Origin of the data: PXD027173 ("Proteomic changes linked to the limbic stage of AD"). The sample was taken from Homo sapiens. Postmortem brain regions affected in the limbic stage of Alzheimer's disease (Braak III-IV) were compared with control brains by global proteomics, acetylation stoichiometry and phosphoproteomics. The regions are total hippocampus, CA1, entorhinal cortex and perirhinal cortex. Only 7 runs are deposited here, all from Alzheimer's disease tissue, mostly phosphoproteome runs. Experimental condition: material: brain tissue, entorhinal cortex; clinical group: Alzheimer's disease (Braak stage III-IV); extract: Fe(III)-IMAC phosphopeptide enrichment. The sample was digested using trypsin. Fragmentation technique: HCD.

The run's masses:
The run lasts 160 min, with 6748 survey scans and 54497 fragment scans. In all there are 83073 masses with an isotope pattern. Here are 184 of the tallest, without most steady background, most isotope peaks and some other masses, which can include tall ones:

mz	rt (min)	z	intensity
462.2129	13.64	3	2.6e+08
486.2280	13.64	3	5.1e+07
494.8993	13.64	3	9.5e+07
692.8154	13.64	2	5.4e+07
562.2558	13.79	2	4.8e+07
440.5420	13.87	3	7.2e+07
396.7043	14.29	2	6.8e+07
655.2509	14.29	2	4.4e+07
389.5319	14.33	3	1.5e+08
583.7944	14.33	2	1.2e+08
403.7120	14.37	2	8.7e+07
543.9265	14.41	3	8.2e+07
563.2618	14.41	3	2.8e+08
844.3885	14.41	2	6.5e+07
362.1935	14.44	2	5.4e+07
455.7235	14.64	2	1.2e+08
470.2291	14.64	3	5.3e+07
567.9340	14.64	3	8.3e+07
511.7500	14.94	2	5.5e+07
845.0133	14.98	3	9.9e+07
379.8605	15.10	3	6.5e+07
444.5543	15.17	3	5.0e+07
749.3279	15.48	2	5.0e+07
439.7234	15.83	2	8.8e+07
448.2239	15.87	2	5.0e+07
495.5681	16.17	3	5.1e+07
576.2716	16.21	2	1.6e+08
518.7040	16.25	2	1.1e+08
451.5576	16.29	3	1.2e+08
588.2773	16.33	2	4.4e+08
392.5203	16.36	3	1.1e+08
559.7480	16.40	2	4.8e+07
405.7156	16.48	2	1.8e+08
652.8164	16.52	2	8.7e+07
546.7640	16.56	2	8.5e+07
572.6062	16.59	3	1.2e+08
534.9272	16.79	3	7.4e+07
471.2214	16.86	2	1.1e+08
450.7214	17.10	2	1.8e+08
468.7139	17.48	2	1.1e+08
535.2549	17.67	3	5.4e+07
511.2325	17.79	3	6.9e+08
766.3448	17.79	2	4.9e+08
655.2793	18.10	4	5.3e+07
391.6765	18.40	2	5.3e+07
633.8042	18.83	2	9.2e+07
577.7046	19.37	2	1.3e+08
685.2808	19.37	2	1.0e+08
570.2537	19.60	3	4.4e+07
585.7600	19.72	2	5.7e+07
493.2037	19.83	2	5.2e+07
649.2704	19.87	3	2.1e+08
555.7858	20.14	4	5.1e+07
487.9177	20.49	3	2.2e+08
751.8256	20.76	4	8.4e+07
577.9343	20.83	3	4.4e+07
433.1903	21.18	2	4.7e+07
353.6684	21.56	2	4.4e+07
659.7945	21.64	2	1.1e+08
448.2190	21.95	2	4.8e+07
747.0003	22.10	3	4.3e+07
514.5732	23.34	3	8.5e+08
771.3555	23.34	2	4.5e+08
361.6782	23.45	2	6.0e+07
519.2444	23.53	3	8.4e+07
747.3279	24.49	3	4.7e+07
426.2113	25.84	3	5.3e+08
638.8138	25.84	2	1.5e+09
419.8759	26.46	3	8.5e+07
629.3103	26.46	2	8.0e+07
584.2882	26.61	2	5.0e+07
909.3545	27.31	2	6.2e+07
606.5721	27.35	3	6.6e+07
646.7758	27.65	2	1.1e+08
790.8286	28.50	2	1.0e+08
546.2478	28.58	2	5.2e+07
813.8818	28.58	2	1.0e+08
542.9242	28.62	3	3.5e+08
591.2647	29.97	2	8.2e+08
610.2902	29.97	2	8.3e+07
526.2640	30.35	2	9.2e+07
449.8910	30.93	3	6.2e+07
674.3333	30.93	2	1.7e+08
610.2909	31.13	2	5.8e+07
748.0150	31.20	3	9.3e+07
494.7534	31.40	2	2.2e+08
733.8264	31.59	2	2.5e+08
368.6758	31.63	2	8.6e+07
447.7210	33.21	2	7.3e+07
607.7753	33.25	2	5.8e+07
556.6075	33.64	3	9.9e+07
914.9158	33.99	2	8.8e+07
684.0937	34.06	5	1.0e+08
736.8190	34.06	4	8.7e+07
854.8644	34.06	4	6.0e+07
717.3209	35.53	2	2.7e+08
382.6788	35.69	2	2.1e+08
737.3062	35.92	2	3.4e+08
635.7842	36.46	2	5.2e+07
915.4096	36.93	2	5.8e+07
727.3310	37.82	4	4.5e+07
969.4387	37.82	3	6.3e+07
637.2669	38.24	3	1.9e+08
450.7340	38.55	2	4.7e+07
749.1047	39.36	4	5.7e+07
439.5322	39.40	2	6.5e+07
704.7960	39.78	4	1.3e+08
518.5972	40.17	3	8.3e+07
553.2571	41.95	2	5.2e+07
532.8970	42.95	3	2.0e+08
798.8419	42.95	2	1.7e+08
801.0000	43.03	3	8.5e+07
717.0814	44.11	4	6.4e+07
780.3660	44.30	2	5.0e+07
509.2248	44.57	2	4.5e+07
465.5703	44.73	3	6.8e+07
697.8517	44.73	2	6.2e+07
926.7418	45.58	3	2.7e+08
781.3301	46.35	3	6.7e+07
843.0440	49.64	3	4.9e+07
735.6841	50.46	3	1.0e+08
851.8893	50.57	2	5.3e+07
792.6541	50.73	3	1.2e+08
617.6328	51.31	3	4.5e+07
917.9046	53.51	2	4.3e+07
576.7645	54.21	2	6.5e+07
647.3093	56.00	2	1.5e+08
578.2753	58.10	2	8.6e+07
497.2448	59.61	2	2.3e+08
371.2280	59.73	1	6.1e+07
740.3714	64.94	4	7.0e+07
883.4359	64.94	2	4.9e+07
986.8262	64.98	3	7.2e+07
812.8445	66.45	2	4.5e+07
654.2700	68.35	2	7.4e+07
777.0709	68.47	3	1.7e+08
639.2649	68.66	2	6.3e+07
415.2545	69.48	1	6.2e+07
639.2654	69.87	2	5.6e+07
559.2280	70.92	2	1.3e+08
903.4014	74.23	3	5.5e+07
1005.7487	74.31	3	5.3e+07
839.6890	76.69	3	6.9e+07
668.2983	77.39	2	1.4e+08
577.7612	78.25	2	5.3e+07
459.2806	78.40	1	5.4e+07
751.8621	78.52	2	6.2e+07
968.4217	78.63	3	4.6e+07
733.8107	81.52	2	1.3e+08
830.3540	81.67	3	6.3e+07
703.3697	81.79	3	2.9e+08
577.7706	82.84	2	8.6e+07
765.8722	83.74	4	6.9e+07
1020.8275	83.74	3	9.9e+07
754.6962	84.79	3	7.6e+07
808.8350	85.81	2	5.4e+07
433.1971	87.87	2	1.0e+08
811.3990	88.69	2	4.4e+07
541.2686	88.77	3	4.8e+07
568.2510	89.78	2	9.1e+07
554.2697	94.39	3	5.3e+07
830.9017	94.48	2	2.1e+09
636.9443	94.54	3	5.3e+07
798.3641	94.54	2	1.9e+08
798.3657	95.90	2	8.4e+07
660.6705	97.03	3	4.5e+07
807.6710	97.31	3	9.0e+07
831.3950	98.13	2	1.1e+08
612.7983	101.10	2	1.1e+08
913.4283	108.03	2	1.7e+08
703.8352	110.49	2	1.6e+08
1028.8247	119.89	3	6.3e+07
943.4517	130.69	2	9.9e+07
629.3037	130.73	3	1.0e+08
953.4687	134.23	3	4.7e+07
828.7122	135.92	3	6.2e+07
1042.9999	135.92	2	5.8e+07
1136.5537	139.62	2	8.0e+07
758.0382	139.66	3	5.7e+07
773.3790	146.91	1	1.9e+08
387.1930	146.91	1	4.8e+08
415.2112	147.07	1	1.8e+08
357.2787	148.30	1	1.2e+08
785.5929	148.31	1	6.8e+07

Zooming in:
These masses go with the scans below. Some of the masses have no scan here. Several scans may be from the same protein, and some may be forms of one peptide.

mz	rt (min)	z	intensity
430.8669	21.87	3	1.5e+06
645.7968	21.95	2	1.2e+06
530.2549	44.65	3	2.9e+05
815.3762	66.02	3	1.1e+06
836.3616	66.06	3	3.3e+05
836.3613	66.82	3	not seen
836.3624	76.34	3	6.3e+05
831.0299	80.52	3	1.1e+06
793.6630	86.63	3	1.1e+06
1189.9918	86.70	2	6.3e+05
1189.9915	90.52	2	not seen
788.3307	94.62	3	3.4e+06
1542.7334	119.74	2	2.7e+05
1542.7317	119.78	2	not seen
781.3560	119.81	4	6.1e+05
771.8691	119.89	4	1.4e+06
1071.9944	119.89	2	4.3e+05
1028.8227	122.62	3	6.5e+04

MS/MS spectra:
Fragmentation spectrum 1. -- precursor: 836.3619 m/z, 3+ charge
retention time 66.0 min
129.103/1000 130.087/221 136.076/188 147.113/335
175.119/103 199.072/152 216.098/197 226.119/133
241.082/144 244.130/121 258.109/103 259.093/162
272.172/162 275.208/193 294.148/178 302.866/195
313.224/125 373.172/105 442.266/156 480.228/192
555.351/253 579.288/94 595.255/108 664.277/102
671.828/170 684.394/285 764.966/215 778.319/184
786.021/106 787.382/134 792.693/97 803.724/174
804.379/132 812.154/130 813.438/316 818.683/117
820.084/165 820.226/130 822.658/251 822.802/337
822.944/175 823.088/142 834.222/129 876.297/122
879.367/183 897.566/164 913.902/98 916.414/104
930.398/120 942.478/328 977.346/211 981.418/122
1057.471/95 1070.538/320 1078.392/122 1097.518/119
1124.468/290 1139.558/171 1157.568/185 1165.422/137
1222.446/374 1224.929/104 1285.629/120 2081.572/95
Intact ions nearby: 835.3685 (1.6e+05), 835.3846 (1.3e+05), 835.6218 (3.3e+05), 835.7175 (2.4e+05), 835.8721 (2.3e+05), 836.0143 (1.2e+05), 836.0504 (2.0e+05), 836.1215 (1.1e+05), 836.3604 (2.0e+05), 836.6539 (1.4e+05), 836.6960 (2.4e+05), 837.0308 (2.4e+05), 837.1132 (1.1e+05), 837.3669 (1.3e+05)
Assignment: KIAELEEEQSQGSTTNS[+79.9663]DWM[+15.9949]K
Confidence: near certain, 99%
Assigned peaks: 147.113: y1, 294.148: y2, 480.228: y3, 595.255: y4, 876.297: y6, 977.346: y7, 1078.392: y8, 1165.422: y9, 1222.446: y10, 313.224: b3, 442.266: b4, 555.351: b5, 684.394: b6, 813.438: b7, 942.478: b8, 1070.538: b9, 1157.568: b10, 579.288: b10(2+), 1285.629: b11, 671.828: b12(2+), 129.103: y1-H2O, 130.087: y1-NH3, 664.277: y5-H3PO4, 778.319: y6-H3PO4, 879.367: y7-H3PO4, 1124.468: y10-H3PO4, 1139.558: b10-H2O, 216.098: internal-QS, 241.082: internal-EE-H2O, 258.109: internal-EQ, 259.093: internal-EE

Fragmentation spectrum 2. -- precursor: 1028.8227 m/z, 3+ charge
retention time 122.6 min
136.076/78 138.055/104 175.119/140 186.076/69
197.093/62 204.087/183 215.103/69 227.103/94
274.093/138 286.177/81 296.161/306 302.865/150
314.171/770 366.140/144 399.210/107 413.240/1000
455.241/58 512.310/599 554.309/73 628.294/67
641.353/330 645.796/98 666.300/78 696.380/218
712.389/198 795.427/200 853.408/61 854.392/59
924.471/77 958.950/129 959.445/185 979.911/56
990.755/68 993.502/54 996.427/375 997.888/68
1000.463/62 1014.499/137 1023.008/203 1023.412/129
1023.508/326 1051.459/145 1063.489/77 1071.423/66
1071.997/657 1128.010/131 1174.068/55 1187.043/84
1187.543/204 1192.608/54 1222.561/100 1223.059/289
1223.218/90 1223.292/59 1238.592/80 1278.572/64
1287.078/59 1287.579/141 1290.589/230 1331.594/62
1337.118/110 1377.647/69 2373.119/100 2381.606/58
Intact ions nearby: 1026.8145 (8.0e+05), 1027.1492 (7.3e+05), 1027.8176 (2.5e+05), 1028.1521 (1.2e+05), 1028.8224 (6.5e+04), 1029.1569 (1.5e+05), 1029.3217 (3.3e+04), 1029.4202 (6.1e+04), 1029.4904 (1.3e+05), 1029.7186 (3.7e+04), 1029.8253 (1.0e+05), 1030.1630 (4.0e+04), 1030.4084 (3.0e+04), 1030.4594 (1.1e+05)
Assignment: [+42.0106]-ATVVVEATEPEPSGSIANPAASTS[+79.9663]PSLSHR
Confidence: likely, 65%
Alternatives: [+42.0106]-ATVVVEATEPEPSGSIANPAAS[+79.9663]TSPSLSHR (long shot, 15%); [+42.0106]-ATVVVEATEPEPSGSIANPAAST[+79.9663]SPSLSHR (long shot, 10%)
Assigned peaks (first sequence): 175.119: y1, 399.210: y3, 696.380: y6, 1051.459: y9, 1290.589: y12, 645.796: y12(2+), 958.950: y19(2+), 1071.997: y21(2+), 1187.043: y23(2+), 1222.561: y24(2+), 1287.078: y25(2+), 215.103: b2, 314.171: b3, 413.240: b4, 512.310: b5, 641.353: b6, 712.389: b7, 1192.608: y12-H3PO4, 1023.008: y21-H3PO4(2+), 1063.489: y21-NH3(2+), 1128.010: y22-NH3(2+), 1278.572: y25-NH3(2+), 1377.647: y27-NH3(2+), 197.093: b2-H2O, 296.161: b3-H2O, 795.427: b8-H2O, 924.471: b9-H2O, 286.177: a3, 227.103: internal-EP, 959.445: y19(2+) iso1, 1023.508: y21-H3PO4(2+) iso1, 1187.543: y23(2+) iso1, 1287.579: y25(2+) iso1

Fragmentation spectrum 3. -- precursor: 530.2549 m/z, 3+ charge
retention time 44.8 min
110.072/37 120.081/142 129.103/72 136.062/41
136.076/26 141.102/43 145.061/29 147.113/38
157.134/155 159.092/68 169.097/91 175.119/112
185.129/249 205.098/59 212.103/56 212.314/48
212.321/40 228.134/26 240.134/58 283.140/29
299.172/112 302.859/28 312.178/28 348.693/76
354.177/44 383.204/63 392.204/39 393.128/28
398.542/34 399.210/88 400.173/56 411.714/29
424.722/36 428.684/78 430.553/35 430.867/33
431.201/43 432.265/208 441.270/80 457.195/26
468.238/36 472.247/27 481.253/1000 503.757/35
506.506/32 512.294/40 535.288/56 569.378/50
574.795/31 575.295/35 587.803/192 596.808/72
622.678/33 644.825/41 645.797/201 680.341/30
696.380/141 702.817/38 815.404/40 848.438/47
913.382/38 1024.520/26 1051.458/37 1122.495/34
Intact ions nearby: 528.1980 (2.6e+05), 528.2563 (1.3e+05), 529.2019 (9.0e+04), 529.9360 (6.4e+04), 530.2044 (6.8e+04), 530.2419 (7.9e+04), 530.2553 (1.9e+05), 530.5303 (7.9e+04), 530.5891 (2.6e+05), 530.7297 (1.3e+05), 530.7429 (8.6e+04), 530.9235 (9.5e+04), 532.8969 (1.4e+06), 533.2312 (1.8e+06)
Assignment: IANPAASTS[+79.9663]PSLSHR
Confidence: very likely, 90%
Alternatives: IANPAAS[+79.9663]TSPSLSHR (long shot, 5%)
Assigned peaks (first sequence): 175.119: y1, 312.178: y2, 399.210: y3, 512.294: y4, 696.380: y6, 348.693: y6(2+), 1051.458: y9, 1122.495: y10, 645.797: y12(2+), 430.867: y12(3+), 702.817: y13(2+), 185.129: b2, 299.172: b3, 383.204: y7-H3PO4(2+), 1024.520: y10-H3PO4, 596.808: y12-H3PO4(2+), 157.134: a2, 240.134: internal-PAA, 283.140: internal-ANP, 354.177: internal-ANPA, 110.072: immonium H, 431.201: y12(3+) iso1

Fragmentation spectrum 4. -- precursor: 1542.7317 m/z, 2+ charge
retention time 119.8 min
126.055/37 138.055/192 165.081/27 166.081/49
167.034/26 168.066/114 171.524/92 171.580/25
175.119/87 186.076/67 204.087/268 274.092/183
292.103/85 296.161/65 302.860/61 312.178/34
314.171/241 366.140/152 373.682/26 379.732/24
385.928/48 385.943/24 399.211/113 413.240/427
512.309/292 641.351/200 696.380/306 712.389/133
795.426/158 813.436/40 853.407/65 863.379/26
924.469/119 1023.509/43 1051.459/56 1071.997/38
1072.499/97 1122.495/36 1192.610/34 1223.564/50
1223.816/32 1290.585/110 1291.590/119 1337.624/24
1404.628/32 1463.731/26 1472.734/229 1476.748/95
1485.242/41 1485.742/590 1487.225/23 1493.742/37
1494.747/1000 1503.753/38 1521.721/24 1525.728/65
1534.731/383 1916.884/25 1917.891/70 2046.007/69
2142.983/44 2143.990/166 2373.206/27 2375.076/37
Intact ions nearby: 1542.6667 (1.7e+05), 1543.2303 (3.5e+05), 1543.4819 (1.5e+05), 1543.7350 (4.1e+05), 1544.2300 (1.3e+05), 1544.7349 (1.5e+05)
Against scan 3, this peptide measures about 1495.71 Da heavier. The peaks in common include that scan's y1, y2, y3, y6, y9 and y10.
Assignment: [+42.0106]-ATVVVEATEPEPSGSIANPAASTS[+79.9663]PSLSHR
Confidence: near certain, 98%
Assigned peaks: 175.119: y1, 312.178: y2, 399.211: y3, 696.380: y6, 863.379: y7, 1051.459: y9, 1122.495: y10, 1290.585: y12, 1404.628: y13, 1916.884: y19, 2142.983: y21, 1071.997: y21(2+), 314.171: b3, 413.240: b4, 512.309: b5, 641.351: b6, 712.389: b7, 813.436: b8, 1192.610: y12-H3PO4, 296.161: b3-H2O, 795.426: b8-H2O, 924.469: b9-H2O, 1493.742: parent-H3PO4(2+), 1291.590: y12 iso1

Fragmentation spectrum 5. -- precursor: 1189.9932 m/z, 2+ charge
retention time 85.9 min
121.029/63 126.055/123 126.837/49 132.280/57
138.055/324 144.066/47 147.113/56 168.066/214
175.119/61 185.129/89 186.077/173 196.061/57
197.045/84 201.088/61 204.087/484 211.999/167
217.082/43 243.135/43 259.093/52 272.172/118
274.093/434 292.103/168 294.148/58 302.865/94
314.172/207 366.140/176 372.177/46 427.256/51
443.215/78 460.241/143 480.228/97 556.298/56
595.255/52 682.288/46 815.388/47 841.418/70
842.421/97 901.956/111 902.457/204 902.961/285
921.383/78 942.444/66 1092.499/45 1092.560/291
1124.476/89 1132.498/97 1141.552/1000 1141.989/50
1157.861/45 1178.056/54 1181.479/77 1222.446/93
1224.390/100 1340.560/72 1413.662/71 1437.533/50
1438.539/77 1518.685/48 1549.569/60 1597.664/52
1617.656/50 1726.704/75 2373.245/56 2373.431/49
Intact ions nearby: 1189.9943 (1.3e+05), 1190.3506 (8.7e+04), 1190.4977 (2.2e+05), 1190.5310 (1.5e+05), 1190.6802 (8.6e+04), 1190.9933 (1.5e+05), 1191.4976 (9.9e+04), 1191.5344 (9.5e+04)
Assignment: IAELEEEQSQGSTT[+79.9663]NSDWM[+15.9949]K
Confidence: long shot, 30%
Alternatives: IAELEEEQSQGS[+79.9663]TTNSDWM[+15.9949]K (long shot, 30%); IAELEEEQSQGST[+79.9663]TNSDWM[+15.9949]K (long shot, 30%)
Assigned peaks (first sequence): 147.113: y1, 294.148: y2, 480.228: y3, 595.255: y4, 682.288: y5, 1222.446: y10, 1437.533: y12, 185.129: b2, 314.172: b3, 427.256: b4, 556.298: b5, 942.444: b8, 1124.476: y10-H3PO4, 1181.479: parent-NH3(2+), 1438.539: y12 iso1

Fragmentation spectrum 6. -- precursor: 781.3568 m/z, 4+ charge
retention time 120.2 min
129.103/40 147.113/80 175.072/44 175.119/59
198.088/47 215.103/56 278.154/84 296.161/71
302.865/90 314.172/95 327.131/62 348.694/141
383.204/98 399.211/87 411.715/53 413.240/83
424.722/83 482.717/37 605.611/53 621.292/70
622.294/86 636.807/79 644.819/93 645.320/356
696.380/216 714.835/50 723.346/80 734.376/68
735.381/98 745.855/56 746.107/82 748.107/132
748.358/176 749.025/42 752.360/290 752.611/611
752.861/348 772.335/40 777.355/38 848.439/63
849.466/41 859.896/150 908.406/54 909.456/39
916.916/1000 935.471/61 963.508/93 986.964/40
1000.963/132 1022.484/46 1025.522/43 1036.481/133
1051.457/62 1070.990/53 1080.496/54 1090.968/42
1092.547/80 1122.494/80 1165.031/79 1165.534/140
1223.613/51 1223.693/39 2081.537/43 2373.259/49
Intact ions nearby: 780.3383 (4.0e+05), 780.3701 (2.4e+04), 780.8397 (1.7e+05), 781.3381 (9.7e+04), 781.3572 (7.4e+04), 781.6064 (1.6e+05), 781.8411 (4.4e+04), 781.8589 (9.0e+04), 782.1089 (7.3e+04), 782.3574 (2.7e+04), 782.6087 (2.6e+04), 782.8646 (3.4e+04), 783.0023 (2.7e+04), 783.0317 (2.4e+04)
Assignment: ATVVVEATEPEPSGS[+79.9663]IANPAASTS[+79.9663]PSLSHR
Confidence: long shot, 30%
Alternatives: AT[+79.9663]VVVEATEPEPSGSIANPAASTS[+79.9663]PSLSHR (long shot, 25%); ATVVVEATEPEPS[+79.9663]GSIANPAASTS[+79.9663]PSLSHR (long shot, 20%); ATVVVEAT[+79.9663]EPEPSGSIANPAASTS[+79.9663]PSLSHR (long shot, 10%)
Assigned peaks (first sequence): 175.119: y1, 399.211: y3, 696.380: y6, 348.694: y6(2+), 482.717: y8(2+), 1051.457: y9, 1122.494: y10, 1223.613: b12, 383.204: y7-H3PO4(2+)

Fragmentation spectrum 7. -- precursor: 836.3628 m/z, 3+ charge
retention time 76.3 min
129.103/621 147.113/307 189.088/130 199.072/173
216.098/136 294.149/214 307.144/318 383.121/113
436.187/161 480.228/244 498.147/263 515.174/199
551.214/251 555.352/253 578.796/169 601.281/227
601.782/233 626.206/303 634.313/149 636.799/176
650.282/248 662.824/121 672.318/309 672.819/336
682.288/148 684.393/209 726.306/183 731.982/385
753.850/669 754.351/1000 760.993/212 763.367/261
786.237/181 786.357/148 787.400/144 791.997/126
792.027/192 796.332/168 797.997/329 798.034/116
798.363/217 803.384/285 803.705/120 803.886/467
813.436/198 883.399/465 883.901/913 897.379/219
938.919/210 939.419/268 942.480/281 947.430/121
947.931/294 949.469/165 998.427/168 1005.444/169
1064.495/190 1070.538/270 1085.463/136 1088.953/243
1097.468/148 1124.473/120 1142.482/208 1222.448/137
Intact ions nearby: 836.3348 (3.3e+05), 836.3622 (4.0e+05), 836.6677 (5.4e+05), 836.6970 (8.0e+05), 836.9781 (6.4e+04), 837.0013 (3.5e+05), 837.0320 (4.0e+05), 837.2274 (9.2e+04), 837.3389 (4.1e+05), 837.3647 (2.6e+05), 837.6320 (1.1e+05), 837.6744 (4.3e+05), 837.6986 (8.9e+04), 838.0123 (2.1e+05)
The same precursor as scan 1, but 10 min later. A modification may sit on another residue here, which would move the fragments between the two sites. Shared peaks include scan 1's b5, b6, b7, b8, b9, y1, y2 and y3.
Assignment: KIAELEEEQS[+79.9663]QGSTTNSDWM[+15.9949]K
Confidence: near certain, 99%
Assigned peaks: 147.113: y1, 294.149: y2, 480.228: y3, 682.288: y5, 796.332: y6, 897.379: y7, 998.427: y8, 1085.463: y9, 1142.482: y10, 555.352: b5, 684.393: b6, 813.436: b7, 942.480: b8, 1070.538: b9, 129.103: y1-H2O, 1124.473: y10-H2O, 634.313: b11-H3PO4(2+), 662.824: b12-H3PO4(2+), 803.705: parent-H3PO4(3+)

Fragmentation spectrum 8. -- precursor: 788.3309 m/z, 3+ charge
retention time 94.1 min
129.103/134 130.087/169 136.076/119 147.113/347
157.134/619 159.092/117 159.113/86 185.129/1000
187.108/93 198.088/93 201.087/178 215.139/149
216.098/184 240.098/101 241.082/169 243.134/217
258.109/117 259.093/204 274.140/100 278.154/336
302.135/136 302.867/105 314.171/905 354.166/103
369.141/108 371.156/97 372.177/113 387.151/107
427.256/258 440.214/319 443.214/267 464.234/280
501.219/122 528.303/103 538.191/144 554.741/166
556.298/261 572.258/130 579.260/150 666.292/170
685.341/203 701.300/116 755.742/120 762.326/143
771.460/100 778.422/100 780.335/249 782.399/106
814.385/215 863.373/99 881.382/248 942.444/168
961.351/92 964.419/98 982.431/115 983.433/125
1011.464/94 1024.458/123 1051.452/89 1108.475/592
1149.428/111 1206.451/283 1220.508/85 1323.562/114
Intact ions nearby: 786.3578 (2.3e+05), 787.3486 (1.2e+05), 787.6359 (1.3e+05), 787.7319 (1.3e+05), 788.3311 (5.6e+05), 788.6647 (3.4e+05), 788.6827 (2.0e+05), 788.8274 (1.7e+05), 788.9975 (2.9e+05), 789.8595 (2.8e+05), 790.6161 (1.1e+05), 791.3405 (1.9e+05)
Assignment: IAELEEEQSQGS[+79.9663]TTNSDWMK
Confidence: very likely, 90%
Assigned peaks: 147.113: y1, 278.154: y2, 464.234: y3, 579.260: y4, 666.292: y5, 780.335: y6, 881.382: y7, 982.431: y8, 1149.428: y9, 1206.451: y10, 185.129: b2, 314.171: b3, 427.256: b4, 556.298: b5, 685.341: b6, 814.385: b7, 942.444: b8, 129.103: y1-H2O, 130.087: y1-NH3, 762.326: y6-H2O, 863.373: y7-H2O, 964.419: y8-H2O, 1051.452: y9-H3PO4, 1108.475: y10-H3PO4, 554.741: y10-H3PO4(2+), 1323.562: y12-H3PO4, 1011.464: b9-H2O, 157.134: a2, 528.303: a5, 198.088: internal-QS-H2O, 201.087: internal-AE, 215.139: internal-EL-CO, 216.098: internal-QS, 240.098: internal-EQ-H2O, 241.082: internal-EE-H2O, 243.134: internal-EL, 258.109: internal-EQ, 259.093: internal-EE, 354.166: internal-ELE-H2O, 369.141: internal-EEQ-H2O, 372.177: internal-ELE, 387.151: internal-EEQ, 443.214: internal-AELE, 501.219: internal-ELEE, 159.092: immonium W, 983.433: y8 iso1

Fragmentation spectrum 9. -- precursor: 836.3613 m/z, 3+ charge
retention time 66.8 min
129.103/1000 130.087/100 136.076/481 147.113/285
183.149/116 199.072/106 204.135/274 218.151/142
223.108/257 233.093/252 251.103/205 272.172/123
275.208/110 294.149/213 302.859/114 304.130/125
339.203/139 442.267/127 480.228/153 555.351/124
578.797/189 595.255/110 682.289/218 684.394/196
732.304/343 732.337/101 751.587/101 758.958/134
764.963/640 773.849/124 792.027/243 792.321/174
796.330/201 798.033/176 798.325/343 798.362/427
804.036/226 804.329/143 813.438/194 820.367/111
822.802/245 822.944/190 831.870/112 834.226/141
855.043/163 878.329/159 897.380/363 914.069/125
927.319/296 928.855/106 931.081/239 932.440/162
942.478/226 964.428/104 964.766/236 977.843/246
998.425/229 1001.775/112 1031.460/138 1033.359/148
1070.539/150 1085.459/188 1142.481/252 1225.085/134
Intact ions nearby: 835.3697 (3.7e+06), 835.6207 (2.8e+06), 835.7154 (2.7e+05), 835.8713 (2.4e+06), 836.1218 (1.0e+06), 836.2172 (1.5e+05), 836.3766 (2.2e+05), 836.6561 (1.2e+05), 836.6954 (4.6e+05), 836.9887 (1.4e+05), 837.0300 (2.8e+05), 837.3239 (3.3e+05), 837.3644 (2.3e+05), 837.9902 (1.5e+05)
The same precursor as scan 1. A modification may sit on another residue here, which would move the fragments between the two sites. Shared peaks include scan 1's b6, b7, b8, b9, y1, y2, y3 and y4.
Assignment: KIAELEEEQS[+79.9663]QGSTTNSDWM[+15.9949]K
Confidence: near certain, 99%
Assigned peaks: 147.113: y1, 294.149: y2, 480.228: y3, 595.255: y4, 682.289: y5, 796.330: y6, 897.380: y7, 998.425: y8, 1085.459: y9, 1142.481: y10, 442.267: b4, 555.351: b5, 684.394: b6, 813.438: b7, 942.478: b8, 1070.539: b9, 129.103: y1-H2O, 130.087: y1-NH3, 732.337: y6-CH4SO

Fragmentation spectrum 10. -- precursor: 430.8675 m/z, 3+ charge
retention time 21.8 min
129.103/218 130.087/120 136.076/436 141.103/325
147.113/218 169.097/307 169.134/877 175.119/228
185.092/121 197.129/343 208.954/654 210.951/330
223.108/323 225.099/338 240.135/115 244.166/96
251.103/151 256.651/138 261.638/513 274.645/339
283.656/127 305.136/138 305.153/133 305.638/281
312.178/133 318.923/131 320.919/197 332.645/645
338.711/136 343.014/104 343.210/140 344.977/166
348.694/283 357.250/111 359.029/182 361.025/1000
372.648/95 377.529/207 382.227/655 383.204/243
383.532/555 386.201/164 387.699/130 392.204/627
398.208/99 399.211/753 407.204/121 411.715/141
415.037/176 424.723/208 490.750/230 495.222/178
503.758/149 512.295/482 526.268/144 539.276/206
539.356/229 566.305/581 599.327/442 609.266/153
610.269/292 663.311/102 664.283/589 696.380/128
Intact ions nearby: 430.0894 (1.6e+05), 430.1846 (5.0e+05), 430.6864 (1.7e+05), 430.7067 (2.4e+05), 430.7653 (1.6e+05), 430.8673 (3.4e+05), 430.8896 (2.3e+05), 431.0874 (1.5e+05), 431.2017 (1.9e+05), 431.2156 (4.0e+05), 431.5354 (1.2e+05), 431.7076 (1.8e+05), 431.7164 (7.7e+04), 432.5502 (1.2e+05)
Against scan 3, the neutral mass is about 298.16 Da lighter. Shared peaks include scan 3's y1, y2, y3, y4, y6 and y6(2+).
Assignment: PAASTS[+79.9663]PSLSHR
Confidence: likely, 70%
Alternatives: PAAS[+79.9663]TSPSLSHR (long shot, 20%)
Assigned peaks (first sequence): 175.119: y1, 312.178: y2, 399.211: y3, 512.295: y4, 256.651: y4(2+), 599.327: y5, 696.380: y6, 348.694: y6(2+), 169.097: b2, 240.135: b3, 383.204: y7-H3PO4(2+), 141.103: a2, 398.208: parent-H3PO4(3+)

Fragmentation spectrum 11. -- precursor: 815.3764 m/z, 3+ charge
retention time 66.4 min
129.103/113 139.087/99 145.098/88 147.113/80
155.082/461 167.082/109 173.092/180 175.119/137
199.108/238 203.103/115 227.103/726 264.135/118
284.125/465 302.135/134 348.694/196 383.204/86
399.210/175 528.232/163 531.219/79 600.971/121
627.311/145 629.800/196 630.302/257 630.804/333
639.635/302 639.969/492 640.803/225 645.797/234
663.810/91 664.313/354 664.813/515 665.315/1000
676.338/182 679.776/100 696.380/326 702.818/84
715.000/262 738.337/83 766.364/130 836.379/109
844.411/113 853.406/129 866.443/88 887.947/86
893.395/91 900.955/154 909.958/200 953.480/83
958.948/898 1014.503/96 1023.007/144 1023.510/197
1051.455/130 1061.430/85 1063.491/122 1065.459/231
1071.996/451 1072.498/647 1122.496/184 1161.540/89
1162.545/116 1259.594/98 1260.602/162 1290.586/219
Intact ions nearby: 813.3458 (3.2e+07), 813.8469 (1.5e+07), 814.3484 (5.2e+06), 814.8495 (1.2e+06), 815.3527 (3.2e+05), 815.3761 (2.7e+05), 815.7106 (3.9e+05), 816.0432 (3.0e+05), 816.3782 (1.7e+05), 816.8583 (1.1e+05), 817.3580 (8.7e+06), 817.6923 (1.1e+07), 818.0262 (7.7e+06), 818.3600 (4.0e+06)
Against scan 3, the neutral mass is about 855.36 Da heavier. The peaks in common include scan 3's y1, y3, y6, y6(2+), y9, y10, y12(2+) and y13(2+).
Assignment: ATEPEPSGSIANPAASTS[+79.9663]PSLSHR
Confidence: very likely, 95%
Assigned peaks: 175.119: y1, 399.210: y3, 696.380: y6, 348.694: y6(2+), 1051.455: y9, 1122.496: y10, 1290.586: y12, 645.797: y12(2+), 702.818: y13(2+), 738.337: y14(2+), 958.948: y19(2+), 1071.996: y21(2+), 715.000: y21(3+), 173.092: b2, 302.135: b3, 528.232: b5, 383.204: y7-H3PO4(2+), 866.443: y8-H3PO4, 953.480: y9-H3PO4, 909.958: y19-H3PO4(2+), 1023.007: y21-H3PO4(2+), 1063.491: y21-NH3(2+), 155.082: b2-H2O, 284.125: b3-H2O, 145.098: a2, 1023.510: y21-H3PO4(2+) iso1, 1072.498: y21(2+) iso1

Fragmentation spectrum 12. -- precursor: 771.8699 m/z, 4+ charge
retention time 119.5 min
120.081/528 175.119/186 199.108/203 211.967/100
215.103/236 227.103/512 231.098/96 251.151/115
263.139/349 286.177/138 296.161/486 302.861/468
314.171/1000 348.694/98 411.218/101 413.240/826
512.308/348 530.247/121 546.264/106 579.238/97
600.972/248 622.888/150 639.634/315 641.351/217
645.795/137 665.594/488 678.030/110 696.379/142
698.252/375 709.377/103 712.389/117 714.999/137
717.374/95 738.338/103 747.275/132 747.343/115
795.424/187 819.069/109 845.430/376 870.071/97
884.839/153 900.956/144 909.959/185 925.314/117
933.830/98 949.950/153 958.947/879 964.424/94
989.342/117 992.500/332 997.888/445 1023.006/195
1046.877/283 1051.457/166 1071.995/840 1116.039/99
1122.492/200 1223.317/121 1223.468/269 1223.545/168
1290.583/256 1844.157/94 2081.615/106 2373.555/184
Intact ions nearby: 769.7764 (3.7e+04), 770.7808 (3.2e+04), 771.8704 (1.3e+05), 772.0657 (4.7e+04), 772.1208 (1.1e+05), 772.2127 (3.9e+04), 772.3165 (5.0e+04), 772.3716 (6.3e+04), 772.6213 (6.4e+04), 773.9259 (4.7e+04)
Same neutral mass as scan 4, at another charge and at about the same time. The peaks in common include that scan's b6, b7, y1, y6, y9, y10, y12 and y21(2+).
Assignment: [+42.0106]-ATVVVEATEPEPSGSIANPAASTS[+79.9663]PSLSHR
Confidence: likely, 70%
Alternatives: [+42.0106]-ATVVVEATEPEPSGSIANPAAST[+79.9663]SPSLSHR (long shot, 20%); [+42.0106]-ATVVVEATEPEPSGSIANPAAS[+79.9663]TSPSLSHR (long shot, 5%)
Assigned peaks (first sequence): 175.119: y1, 696.379: y6, 348.694: y6(2+), 964.424: y8, 1051.457: y9, 1122.492: y10, 1290.583: y12, 645.795: y12(2+), 738.338: y14(2+), 958.947: y19(2+), 639.634: y19(3+), 1071.995: y21(2+), 714.999: y21(3+), 215.103: b2, 314.171: b3, 413.240: b4, 512.308: b5, 641.351: b6, 712.389: b7, 909.959: y19-H3PO4(2+), 949.950: y19-H2O(2+), 1023.006: y21-H3PO4(2+), 296.161: b3-H2O, 795.424: b8-H2O, 286.177: a3, 199.108: internal-EP-CO, 227.103: internal-EP, 231.098: internal-TE

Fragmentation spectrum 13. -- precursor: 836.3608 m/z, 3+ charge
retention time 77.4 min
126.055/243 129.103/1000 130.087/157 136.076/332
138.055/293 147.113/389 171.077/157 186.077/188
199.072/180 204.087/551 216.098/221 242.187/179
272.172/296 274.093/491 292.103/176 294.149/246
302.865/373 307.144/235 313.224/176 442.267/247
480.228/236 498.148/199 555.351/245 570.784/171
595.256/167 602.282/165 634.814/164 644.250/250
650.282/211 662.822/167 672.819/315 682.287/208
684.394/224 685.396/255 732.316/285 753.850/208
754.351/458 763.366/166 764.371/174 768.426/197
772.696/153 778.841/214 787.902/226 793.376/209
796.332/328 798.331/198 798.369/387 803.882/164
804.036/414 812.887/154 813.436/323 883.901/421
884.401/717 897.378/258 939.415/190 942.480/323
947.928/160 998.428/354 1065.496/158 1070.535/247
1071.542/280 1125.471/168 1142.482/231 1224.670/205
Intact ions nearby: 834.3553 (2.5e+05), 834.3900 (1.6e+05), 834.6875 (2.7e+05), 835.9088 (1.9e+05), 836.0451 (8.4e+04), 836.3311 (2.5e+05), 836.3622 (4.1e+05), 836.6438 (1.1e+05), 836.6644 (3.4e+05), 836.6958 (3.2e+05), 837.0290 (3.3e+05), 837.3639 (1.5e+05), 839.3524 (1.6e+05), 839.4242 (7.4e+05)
The same precursor as scan 9, but 11 min later. Recurring here: scan 9's y2, y3, y4, y5, y6, y7, y8 and y10.
Assignment: KIAELEEEQS[+79.9663]QGSTTNSDWM[+15.9949]K
Confidence: near certain, 98%
Assigned peaks: 147.113: y1, 294.149: y2, 480.228: y3, 595.256: y4, 682.287: y5, 796.332: y6, 897.378: y7, 998.428: y8, 1142.482: y10, 242.187: b2, 313.224: b3, 442.267: b4, 555.351: b5, 684.394: b6, 813.436: b7, 942.480: b8, 1070.535: b9, 129.103: y1-H2O, 130.087: y1-NH3, 662.822: b12-H3PO4(2+), 1071.542: b9 iso1

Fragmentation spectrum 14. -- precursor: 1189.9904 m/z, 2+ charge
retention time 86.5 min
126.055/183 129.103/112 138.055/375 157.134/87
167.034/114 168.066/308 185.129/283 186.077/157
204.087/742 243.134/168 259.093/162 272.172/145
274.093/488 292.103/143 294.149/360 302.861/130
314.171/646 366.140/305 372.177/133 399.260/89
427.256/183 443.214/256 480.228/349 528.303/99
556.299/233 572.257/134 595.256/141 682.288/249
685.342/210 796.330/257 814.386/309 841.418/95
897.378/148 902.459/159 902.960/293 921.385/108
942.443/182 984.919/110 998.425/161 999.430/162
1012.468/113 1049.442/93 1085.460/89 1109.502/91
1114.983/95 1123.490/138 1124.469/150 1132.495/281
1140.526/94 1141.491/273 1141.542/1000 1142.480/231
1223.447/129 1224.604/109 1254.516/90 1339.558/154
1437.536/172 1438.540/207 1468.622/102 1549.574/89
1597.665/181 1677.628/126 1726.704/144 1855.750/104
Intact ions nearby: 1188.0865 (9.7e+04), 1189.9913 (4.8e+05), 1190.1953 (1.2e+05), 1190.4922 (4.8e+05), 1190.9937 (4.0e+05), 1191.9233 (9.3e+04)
Relative to scan 8, this peptide measures about 16.00 Da heavier. Shared peaks include that scan's b2, b3, b4, b5, b6, b7 and b8. Shifted by that mass: that scan's y2 to 294.149, y3 to 480.228, y4 to 595.256, y5 to 682.288, y6 to 796.330.
Assignment: IAELEEEQS[+79.9663]QGSTTNSDWM[+15.9949]K
Confidence: near certain, 98%
Assigned peaks: 294.149: y2, 480.228: y3, 595.256: y4, 682.288: y5, 796.330: y6, 897.378: y7, 998.425: y8, 1085.460: y9, 1142.480: y10, 1437.536: y12, 185.129: b2, 314.171: b3, 427.256: b4, 556.299: b5, 685.342: b6, 814.386: b7, 942.443: b8, 129.103: y1-H2O, 1124.469: y10-H2O, 1339.558: y12-H3PO4, 157.134: a2, 399.260: a4, 528.303: a5, 372.177: internal-ELE, 443.214: internal-AELE, 999.430: y8 iso1, 1438.540: y12 iso1

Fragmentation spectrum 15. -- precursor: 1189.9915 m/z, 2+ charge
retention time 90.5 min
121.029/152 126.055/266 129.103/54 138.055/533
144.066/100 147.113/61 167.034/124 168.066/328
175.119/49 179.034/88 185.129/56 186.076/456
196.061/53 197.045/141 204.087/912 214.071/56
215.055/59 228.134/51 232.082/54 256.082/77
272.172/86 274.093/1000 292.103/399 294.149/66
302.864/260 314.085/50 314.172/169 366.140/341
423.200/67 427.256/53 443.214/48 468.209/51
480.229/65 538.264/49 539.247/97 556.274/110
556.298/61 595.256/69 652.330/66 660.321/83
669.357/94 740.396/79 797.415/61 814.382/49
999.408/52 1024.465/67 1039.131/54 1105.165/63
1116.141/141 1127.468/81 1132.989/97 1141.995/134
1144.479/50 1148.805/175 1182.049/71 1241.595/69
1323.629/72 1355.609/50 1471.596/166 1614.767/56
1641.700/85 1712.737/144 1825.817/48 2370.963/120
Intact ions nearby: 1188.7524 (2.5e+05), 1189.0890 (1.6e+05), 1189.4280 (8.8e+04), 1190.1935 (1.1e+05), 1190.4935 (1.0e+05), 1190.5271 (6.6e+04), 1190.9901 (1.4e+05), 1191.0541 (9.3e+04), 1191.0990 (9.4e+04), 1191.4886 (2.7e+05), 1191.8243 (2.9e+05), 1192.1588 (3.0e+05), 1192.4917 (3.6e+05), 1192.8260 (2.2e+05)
Assignment: IAELEEEQSQGSTTNS[+79.9663]DWM[+15.9949]K
Confidence: toss-up, 40%
Alternatives: IAELEEEQSQGS[+79.9663]TTNSDWM[+15.9949]K (long shot, 15%); IAELEEEQSQGSTT[+79.9663]NSDWM[+15.9949]K (long shot, 15%); IAELEEEQSQGST[+79.9663]TNSDWM[+15.9949]K (long shot, 10%)
Assigned peaks (first sequence): 147.113: y1, 294.149: y2, 480.229: y3, 595.256: y4, 185.129: b2, 314.172: b3, 427.256: b4, 556.298: b5, 814.382: b7, 129.103: y1-H2O

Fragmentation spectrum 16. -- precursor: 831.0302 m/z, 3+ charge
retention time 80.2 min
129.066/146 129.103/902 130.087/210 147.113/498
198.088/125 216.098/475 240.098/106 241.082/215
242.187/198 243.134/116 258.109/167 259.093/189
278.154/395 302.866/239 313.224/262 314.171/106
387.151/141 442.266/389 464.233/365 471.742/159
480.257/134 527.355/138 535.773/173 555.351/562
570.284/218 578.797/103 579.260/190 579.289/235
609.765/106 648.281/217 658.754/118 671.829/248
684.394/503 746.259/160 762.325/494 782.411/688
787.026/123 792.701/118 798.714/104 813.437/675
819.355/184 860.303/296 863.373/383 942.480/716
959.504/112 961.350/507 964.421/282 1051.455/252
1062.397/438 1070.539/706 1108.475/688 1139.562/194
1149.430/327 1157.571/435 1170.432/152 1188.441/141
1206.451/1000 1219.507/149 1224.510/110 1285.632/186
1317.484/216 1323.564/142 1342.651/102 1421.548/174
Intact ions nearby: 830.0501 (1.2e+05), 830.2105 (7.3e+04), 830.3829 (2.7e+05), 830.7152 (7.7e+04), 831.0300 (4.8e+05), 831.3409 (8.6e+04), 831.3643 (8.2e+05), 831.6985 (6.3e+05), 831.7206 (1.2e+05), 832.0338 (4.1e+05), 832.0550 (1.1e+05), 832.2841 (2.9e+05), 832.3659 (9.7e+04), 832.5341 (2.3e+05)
Relative to scan 13, this peptide measures about 15.99 Da lighter. Shared peaks include scan 13's b3, b4, b5, b6, b7, b8, b9 and y1. Moved by the same mass: scan 13's y2 to 278.154, y3 to 464.233, y4 to 579.260.
Assignment: KIAELEEEQSQGSTTNS[+79.9663]DWMK
Confidence: near certain, 99%
Assigned peaks: 147.113: y1, 278.154: y2, 464.233: y3, 579.260: y4, 746.259: y5, 860.303: y6, 961.350: y7, 1062.397: y8, 1149.430: y9, 1206.451: y10, 1421.548: y12, 242.187: b2, 313.224: b3, 442.266: b4, 555.351: b5, 684.394: b6, 813.437: b7, 942.480: b8, 471.742: b8(2+), 1070.539: b9, 535.773: b9(2+), 1157.571: b10, 579.289: b10(2+), 1285.632: b11, 1342.651: b12, 671.829: b12(2+), 129.103: y1-H2O, 130.087: y1-NH3, 648.281: y5-H3PO4, 762.325: y6-H3PO4, 863.373: y7-H3PO4, 964.421: y8-H3PO4, 1051.455: y9-H3PO4, 1108.475: y10-H3PO4, 1188.441: y10-H2O, 1317.484: y11-NH3, 658.754: y11-H2O(2+), 1323.564: y12-H3PO4, 1139.562: b10-H2O, 570.284: b10-H2O(2+), 527.355: a5, 198.088: internal-QS-H2O, 216.098: internal-QS, 240.098: internal-EQ-H2O, 241.082: internal-EE-H2O, 243.134: internal-EL, 258.109: internal-EQ, 259.093: internal-EE, 314.171: internal-IAE, 387.151: internal-EEQ

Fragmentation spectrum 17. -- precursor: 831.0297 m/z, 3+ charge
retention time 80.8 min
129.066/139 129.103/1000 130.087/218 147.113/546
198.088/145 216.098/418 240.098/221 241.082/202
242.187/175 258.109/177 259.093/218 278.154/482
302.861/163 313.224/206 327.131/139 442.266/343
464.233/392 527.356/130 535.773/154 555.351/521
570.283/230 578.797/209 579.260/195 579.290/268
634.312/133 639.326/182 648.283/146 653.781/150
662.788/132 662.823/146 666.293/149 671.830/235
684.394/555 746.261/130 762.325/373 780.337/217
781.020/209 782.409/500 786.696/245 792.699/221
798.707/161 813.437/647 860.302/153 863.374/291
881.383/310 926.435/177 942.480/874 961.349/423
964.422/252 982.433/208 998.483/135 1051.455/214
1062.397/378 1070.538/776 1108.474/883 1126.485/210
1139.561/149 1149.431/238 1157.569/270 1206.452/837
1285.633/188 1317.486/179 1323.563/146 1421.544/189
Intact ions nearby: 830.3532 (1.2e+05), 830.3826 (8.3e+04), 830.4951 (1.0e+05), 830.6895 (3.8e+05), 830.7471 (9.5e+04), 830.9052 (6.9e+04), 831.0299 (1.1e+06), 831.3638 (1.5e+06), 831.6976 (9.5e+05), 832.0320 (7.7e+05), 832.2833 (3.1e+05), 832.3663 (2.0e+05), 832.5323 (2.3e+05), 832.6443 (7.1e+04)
The same precursor as scan 16. Shared peaks include that scan's y4, y5, y6, y7, y8, y9, y10 and y12.
Assignment: KIAELEEEQSQGSTTNS[+79.9663]DWMK
Confidence: near certain, 98%
Assigned peaks: 147.113: y1, 278.154: y2, 464.233: y3, 579.260: y4, 746.261: y5, 860.302: y6, 961.349: y7, 1062.397: y8, 1149.431: y9, 1206.452: y10, 1421.544: y12, 242.187: b2, 313.224: b3, 442.266: b4, 555.351: b5, 684.394: b6, 813.437: b7, 942.480: b8, 1070.538: b9, 535.773: b9(2+), 1157.569: b10, 579.290: b10(2+), 1285.633: b11, 671.830: b12(2+), 129.103: y1-H2O, 130.087: y1-NH3, 648.283: y5-H3PO4, 762.325: y6-H3PO4, 863.374: y7-H3PO4, 964.422: y8-H3PO4, 1051.455: y9-H3PO4, 1108.474: y10-H3PO4, 1317.486: y11-NH3, 1323.563: y12-H3PO4, 1139.561: b10-H2O, 570.283: b10-H2O(2+), 634.312: b11-H2O(2+), 662.823: b12-H2O(2+), 527.356: a5, 198.088: internal-QS-H2O, 216.098: internal-QS, 240.098: internal-EQ-H2O, 241.082: internal-EE-H2O, 258.109: internal-EQ, 259.093: internal-EE

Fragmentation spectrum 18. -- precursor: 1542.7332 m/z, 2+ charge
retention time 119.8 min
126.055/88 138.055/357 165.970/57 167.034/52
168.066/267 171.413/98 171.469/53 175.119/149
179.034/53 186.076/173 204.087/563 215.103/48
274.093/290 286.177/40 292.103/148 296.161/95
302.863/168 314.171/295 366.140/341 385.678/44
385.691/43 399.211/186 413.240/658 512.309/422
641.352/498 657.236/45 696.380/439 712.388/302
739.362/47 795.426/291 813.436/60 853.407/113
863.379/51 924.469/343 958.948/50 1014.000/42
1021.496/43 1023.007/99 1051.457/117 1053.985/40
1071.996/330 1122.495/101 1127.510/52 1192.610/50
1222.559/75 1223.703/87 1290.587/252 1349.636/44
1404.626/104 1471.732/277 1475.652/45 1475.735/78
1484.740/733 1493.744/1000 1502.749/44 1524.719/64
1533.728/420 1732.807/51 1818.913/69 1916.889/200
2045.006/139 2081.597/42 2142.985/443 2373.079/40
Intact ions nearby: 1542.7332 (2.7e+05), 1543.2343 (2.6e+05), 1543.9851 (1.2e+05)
Same precursor as scan 4 and at about the same time. Shared peaks include scan 4's y7, y9, y10, y12, y13, y19, y21 and y21(2+).
Assignment: [+42.0106]-ATVVVEATEPEPSGSIANPAASTS[+79.9663]PSLSHR
Confidence: near certain, 98%
Assigned peaks: 175.119: y1, 399.211: y3, 696.380: y6, 863.379: y7, 1051.457: y9, 1122.495: y10, 1290.587: y12, 1404.626: y13, 1732.807: y17, 1916.889: y19, 958.948: y19(2+), 2142.985: y21, 1071.996: y21(2+), 2373.079: y23, 1222.559: y24(2+), 215.103: b2, 314.171: b3, 413.240: b4, 512.309: b5, 641.352: b6, 712.388: b7, 813.436: b8, 1192.610: y12-H3PO4, 1818.913: y19-H3PO4, 2045.006: y21-H3PO4, 1023.007: y21-H3PO4(2+), 1127.510: y22-H2O(2+), 296.161: b3-H2O, 795.426: b8-H2O, 924.469: b9-H2O, 286.177: a3, 1493.744: parent-H3PO4(2+), 1533.728: parent-H2O(2+)

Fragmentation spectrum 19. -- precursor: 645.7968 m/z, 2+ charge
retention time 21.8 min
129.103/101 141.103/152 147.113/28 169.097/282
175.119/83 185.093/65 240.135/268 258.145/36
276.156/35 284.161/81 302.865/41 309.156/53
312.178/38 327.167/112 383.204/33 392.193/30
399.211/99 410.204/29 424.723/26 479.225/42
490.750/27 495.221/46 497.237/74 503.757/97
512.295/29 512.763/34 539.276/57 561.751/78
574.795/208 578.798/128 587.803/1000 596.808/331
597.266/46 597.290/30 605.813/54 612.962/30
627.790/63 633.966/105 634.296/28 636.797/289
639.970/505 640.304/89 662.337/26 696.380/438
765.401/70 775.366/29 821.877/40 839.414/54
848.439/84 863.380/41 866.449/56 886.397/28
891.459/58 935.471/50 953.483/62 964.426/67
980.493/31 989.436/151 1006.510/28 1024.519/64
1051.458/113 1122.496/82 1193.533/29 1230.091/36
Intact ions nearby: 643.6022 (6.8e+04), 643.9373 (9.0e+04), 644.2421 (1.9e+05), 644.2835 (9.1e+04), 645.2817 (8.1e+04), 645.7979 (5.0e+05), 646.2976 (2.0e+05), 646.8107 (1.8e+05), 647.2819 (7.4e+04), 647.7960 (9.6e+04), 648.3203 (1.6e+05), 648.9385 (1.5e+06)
Compared with scan 3, this peptide measures about 298.16 Da lighter. Recurring here: that scan's y1, y2, y3, y4, y6, y9 and y10.
Assignment: PAASTS[+79.9663]PSLSHR
Confidence: near certain, 99%
Assigned peaks: 175.119: y1, 312.178: y2, 399.211: y3, 512.295: y4, 696.380: y6, 863.380: y7, 964.426: y8, 1051.458: y9, 1122.496: y10, 561.751: y10(2+), 1193.533: y11, 597.266: y11(2+), 169.097: b2, 240.135: b3, 327.167: b4, 765.401: y7-H3PO4, 383.204: y7-H3PO4(2+), 866.449: y8-H3PO4, 953.483: y9-H3PO4, 1024.519: y10-H3PO4, 512.763: y10-H3PO4(2+), 309.156: b4-H2O, 410.204: b5-H2O, 497.237: b6-H3PO4, 141.103: a2, 596.808: parent-H3PO4(2+), 636.797: parent-H2O(2+), 185.093: internal-PS

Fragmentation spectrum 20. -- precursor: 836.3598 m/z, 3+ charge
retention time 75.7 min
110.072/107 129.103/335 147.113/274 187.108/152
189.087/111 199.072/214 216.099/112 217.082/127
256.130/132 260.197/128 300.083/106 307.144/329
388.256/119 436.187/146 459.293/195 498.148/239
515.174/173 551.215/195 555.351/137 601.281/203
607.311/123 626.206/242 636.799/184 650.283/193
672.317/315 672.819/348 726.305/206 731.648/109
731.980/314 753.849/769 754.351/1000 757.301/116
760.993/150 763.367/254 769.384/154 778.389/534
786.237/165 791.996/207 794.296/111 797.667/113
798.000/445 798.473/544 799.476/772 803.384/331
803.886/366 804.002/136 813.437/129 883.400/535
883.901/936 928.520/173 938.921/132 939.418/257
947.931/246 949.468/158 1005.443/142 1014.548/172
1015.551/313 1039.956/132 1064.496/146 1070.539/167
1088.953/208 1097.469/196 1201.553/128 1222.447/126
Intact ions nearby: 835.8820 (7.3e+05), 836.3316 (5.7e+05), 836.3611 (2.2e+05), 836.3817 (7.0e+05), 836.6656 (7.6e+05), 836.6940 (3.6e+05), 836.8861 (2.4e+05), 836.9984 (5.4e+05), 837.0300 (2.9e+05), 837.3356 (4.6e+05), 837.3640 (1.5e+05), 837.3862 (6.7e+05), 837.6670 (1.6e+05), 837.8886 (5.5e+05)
Assignment: KIAELEEEQSQGSTTNS[+79.9663]DWM[+15.9949]K
Confidence: long shot, 35%
Alternatives: KIAELEEEQSQGSTT[+79.9663]NSDWM[+15.9949]K (long shot, 25%); KIAELEEEQSQGST[+79.9663]TNSDWM[+15.9949]K (long shot, 20%); KIAELEEEQSQGS[+79.9663]TTNSDWM[+15.9949]K (long shot, 10%)
Assigned peaks (first sequence): 147.113: y1, 1222.447: y10, 555.351: b5, 813.437: b7, 1070.539: b9, 129.103: y1-H2O

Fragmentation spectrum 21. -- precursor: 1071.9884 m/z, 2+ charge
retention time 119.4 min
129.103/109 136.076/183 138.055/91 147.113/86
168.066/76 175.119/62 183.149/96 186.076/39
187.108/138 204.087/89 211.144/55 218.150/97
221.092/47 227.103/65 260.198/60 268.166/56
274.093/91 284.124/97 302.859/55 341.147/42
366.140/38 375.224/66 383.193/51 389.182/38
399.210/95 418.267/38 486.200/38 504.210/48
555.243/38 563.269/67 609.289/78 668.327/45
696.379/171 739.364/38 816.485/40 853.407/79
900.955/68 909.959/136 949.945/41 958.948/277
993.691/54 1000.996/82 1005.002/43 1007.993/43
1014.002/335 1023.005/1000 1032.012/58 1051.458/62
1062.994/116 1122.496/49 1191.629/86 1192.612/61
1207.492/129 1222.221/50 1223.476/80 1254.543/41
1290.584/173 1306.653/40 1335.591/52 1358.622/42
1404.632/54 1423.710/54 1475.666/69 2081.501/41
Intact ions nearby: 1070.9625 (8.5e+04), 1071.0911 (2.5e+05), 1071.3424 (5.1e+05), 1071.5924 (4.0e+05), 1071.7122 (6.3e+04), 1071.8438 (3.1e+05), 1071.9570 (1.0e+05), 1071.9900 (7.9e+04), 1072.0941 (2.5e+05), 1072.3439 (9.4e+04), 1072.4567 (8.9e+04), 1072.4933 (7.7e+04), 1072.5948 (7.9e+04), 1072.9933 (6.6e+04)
Compared with scan 11, this peptide measures about 301.15 Da lighter. The peaks in common include scan 11's y1, y3, y6, y9, y10, y12 and y19(2+).
Assignment: PEPSGSIANPAASTS[+79.9663]PSLSHR
Confidence: likely, 75%
Alternatives: PEPSGSIANPAAS[+79.9663]TSPSLSHR (long shot, 10%)
Assigned peaks (first sequence): 175.119: y1, 399.210: y3, 696.379: y6, 1051.458: y9, 1122.496: y10, 1290.584: y12, 1404.632: y13, 1475.666: y14, 958.948: y19(2+), 227.103: b2, 555.243: b6, 668.327: b7, 739.364: b8, 853.407: b9, 1192.612: y12-H3PO4, 1306.653: y13-H3PO4, 909.959: y19-H3PO4(2+), 949.945: y19-H2O(2+), 1023.005: parent-H3PO4(2+), 1062.994: parent-H2O(2+)

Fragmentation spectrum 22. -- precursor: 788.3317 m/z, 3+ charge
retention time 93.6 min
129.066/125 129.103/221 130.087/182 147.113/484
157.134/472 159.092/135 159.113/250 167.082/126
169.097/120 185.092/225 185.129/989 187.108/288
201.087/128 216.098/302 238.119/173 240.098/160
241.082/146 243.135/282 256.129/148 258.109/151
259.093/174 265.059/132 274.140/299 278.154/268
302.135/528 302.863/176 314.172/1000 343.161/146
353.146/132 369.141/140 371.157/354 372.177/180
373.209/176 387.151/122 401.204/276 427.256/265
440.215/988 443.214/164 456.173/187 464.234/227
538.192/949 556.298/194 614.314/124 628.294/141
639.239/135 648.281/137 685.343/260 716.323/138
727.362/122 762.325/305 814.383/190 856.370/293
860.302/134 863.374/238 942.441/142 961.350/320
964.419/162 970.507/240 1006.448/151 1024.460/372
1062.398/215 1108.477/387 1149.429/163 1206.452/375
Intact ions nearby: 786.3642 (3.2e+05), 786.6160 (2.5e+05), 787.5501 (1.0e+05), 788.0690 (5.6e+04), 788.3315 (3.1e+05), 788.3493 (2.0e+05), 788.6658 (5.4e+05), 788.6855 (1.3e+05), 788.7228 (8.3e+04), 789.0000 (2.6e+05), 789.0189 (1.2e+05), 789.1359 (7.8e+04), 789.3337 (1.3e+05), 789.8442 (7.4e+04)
The same precursor as scan 8. A modification may sit on another residue here, which would move the fragments between the two sites. Recurring here: that scan's b6, b7, b8, y1, y2, y3, y9 and y10.
Assignment: IAELEEEQSQGSTTNS[+79.9663]DWMK
Confidence: near certain, 99%
Assigned peaks: 147.113: y1, 278.154: y2, 464.234: y3, 860.302: y6, 961.350: y7, 1062.398: y8, 1149.429: y9, 1206.452: y10, 185.129: b2, 314.172: b3, 427.256: b4, 556.298: b5, 685.343: b6, 814.383: b7, 942.441: b8, 129.103: y1-H2O, 130.087: y1-NH3, 648.281: y5-H3PO4, 762.325: y6-H3PO4, 863.374: y7-H3PO4, 964.419: y8-H3PO4, 1108.477: y10-H3PO4, 157.134: a2, 201.087: internal-AE, 216.098: internal-QS, 240.098: internal-EQ-H2O, 241.082: internal-EE-H2O, 243.135: internal-EL, 258.109: internal-EQ, 259.093: internal-EE, 369.141: internal-EEQ-H2O, 372.177: internal-ELE, 387.151: internal-EEQ, 443.214: internal-AELE, 159.092: immonium W

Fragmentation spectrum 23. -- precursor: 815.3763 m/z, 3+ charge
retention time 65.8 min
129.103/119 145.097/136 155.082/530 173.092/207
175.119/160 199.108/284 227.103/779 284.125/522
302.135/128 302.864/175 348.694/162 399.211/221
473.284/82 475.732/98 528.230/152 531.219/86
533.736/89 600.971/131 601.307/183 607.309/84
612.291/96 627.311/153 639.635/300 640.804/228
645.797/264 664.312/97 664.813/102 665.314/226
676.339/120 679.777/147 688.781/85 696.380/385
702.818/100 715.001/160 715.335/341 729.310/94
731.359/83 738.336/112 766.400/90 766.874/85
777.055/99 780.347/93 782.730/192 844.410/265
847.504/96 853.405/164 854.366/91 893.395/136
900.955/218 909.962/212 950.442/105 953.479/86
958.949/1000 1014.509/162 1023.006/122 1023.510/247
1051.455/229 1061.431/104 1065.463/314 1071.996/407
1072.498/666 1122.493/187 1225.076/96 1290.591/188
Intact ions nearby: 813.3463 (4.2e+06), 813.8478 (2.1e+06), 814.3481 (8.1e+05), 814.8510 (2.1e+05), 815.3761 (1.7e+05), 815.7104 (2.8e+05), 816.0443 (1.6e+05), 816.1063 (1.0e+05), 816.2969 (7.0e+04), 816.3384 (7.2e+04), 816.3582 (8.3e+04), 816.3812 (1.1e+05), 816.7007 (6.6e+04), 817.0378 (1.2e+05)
The same precursor as scan 11. Shared peaks include scan 11's y10, y12, y12(2+), y13(2+), y14(2+), y19(2+), y21(2+) and y21(3+).
Assignment: ATEPEPSGSIANPAASTS[+79.9663]PSLSHR
Confidence: likely, 75%
Alternatives: ATEPEPSGSIANPAAS[+79.9663]TSPSLSHR (long shot, 10%); ATEPEPSGSIANPAAST[+79.9663]SPSLSHR (long shot, 5%)
Assigned peaks (first sequence): 175.119: y1, 399.211: y3, 696.380: y6, 348.694: y6(2+), 1051.455: y9, 1122.493: y10, 1290.591: y12, 645.797: y12(2+), 702.818: y13(2+), 738.336: y14(2+), 958.949: y19(2+), 1071.996: y21(2+), 715.001: y21(3+), 173.092: b2, 302.135: b3, 528.230: b5, 953.479: y9-H3PO4, 909.962: y19-H3PO4(2+), 950.442: y19-NH3(2+), 1023.006: y21-H3PO4(2+), 155.082: b2-H2O, 284.125: b3-H2O, 145.097: a2, 199.108: internal-EP-CO, 227.103: internal-EP, 715.335: y21(3+) iso1, 1023.510: y21-H3PO4(2+) iso1, 1072.498: y21(2+) iso1

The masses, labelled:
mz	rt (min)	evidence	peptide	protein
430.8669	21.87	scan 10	PAASTS[+79.9663]PSLSHR (site uncertain)	MAP1B
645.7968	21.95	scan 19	PAASTS[+79.9663]PSLSHR	MAP1B
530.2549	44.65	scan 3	IANPAASTS[+79.9663]PSLSHR (site uncertain)	MAP1B
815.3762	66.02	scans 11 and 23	ATEPEPSGSIANPAASTS[+79.9663]PSLSHR	MAP1B
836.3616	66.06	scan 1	KIAELEEEQSQGSTTNS[+79.9663]DWM[+15.9949]K	MAP1B
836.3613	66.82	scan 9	KIAELEEEQS[+79.9663]QGSTTNSDWM[+15.9949]K	MAP1B
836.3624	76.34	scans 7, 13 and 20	KIAELEEEQS[+79.9663]QGSTTNSDWM[+15.9949]K	MAP1B
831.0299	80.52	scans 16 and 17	KIAELEEEQSQGSTTNS[+79.9663]DWMK	MAP1B
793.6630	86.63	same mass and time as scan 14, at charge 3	IAELEEEQS[+79.9663]QGSTTNSDWM[+15.9949]K	MAP1B
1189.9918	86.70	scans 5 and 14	IAELEEEQS[+79.9663]QGSTTNSDWM[+15.9949]K	MAP1B
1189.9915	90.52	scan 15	IAELEEEQSQGSTTNS[+79.9663]DWM[+15.9949]K (only a guess)	MAP1B, if the peptide is right
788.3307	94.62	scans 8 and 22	IAELEEEQSQGSTTNS[+79.9663]DWMK	MAP1B
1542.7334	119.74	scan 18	[+42.0106]-ATVVVEATEPEPSGSIANPAASTS[+79.9663]PSLSHR	MAP1B
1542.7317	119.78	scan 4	[+42.0106]-ATVVVEATEPEPSGSIANPAASTS[+79.9663]PSLSHR	MAP1B
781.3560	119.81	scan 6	ATVVVEATEPEPSGS[+79.9663]IANPAASTS[+79.9663]PSLSHR (site uncertain)	MAP1B
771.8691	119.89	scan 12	[+42.0106]-ATVVVEATEPEPSGSIANPAASTS[+79.9663]PSLSHR (site uncertain)	MAP1B
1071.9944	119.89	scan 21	PEPSGSIANPAASTS[+79.9663]PSLSHR (site uncertain)	MAP1B
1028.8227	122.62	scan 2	[+42.0106]-ATVVVEATEPEPSGSIANPAASTS[+79.9663]PSLSHR (site uncertain)	MAP1B

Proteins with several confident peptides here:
- Scans 1, 2, 3, 4, 5, 6, 7, 8, 9, 10, 11, 12, 13, 14, 16, 17, 18, 19, 20, 21, 22 and 23: 7 peptides of Microtubule-associated protein 1B (MAP1B, P46821). These scans cover residues 2-31 and 327-347 of its 2468 residues. Scan 15 may belong here too.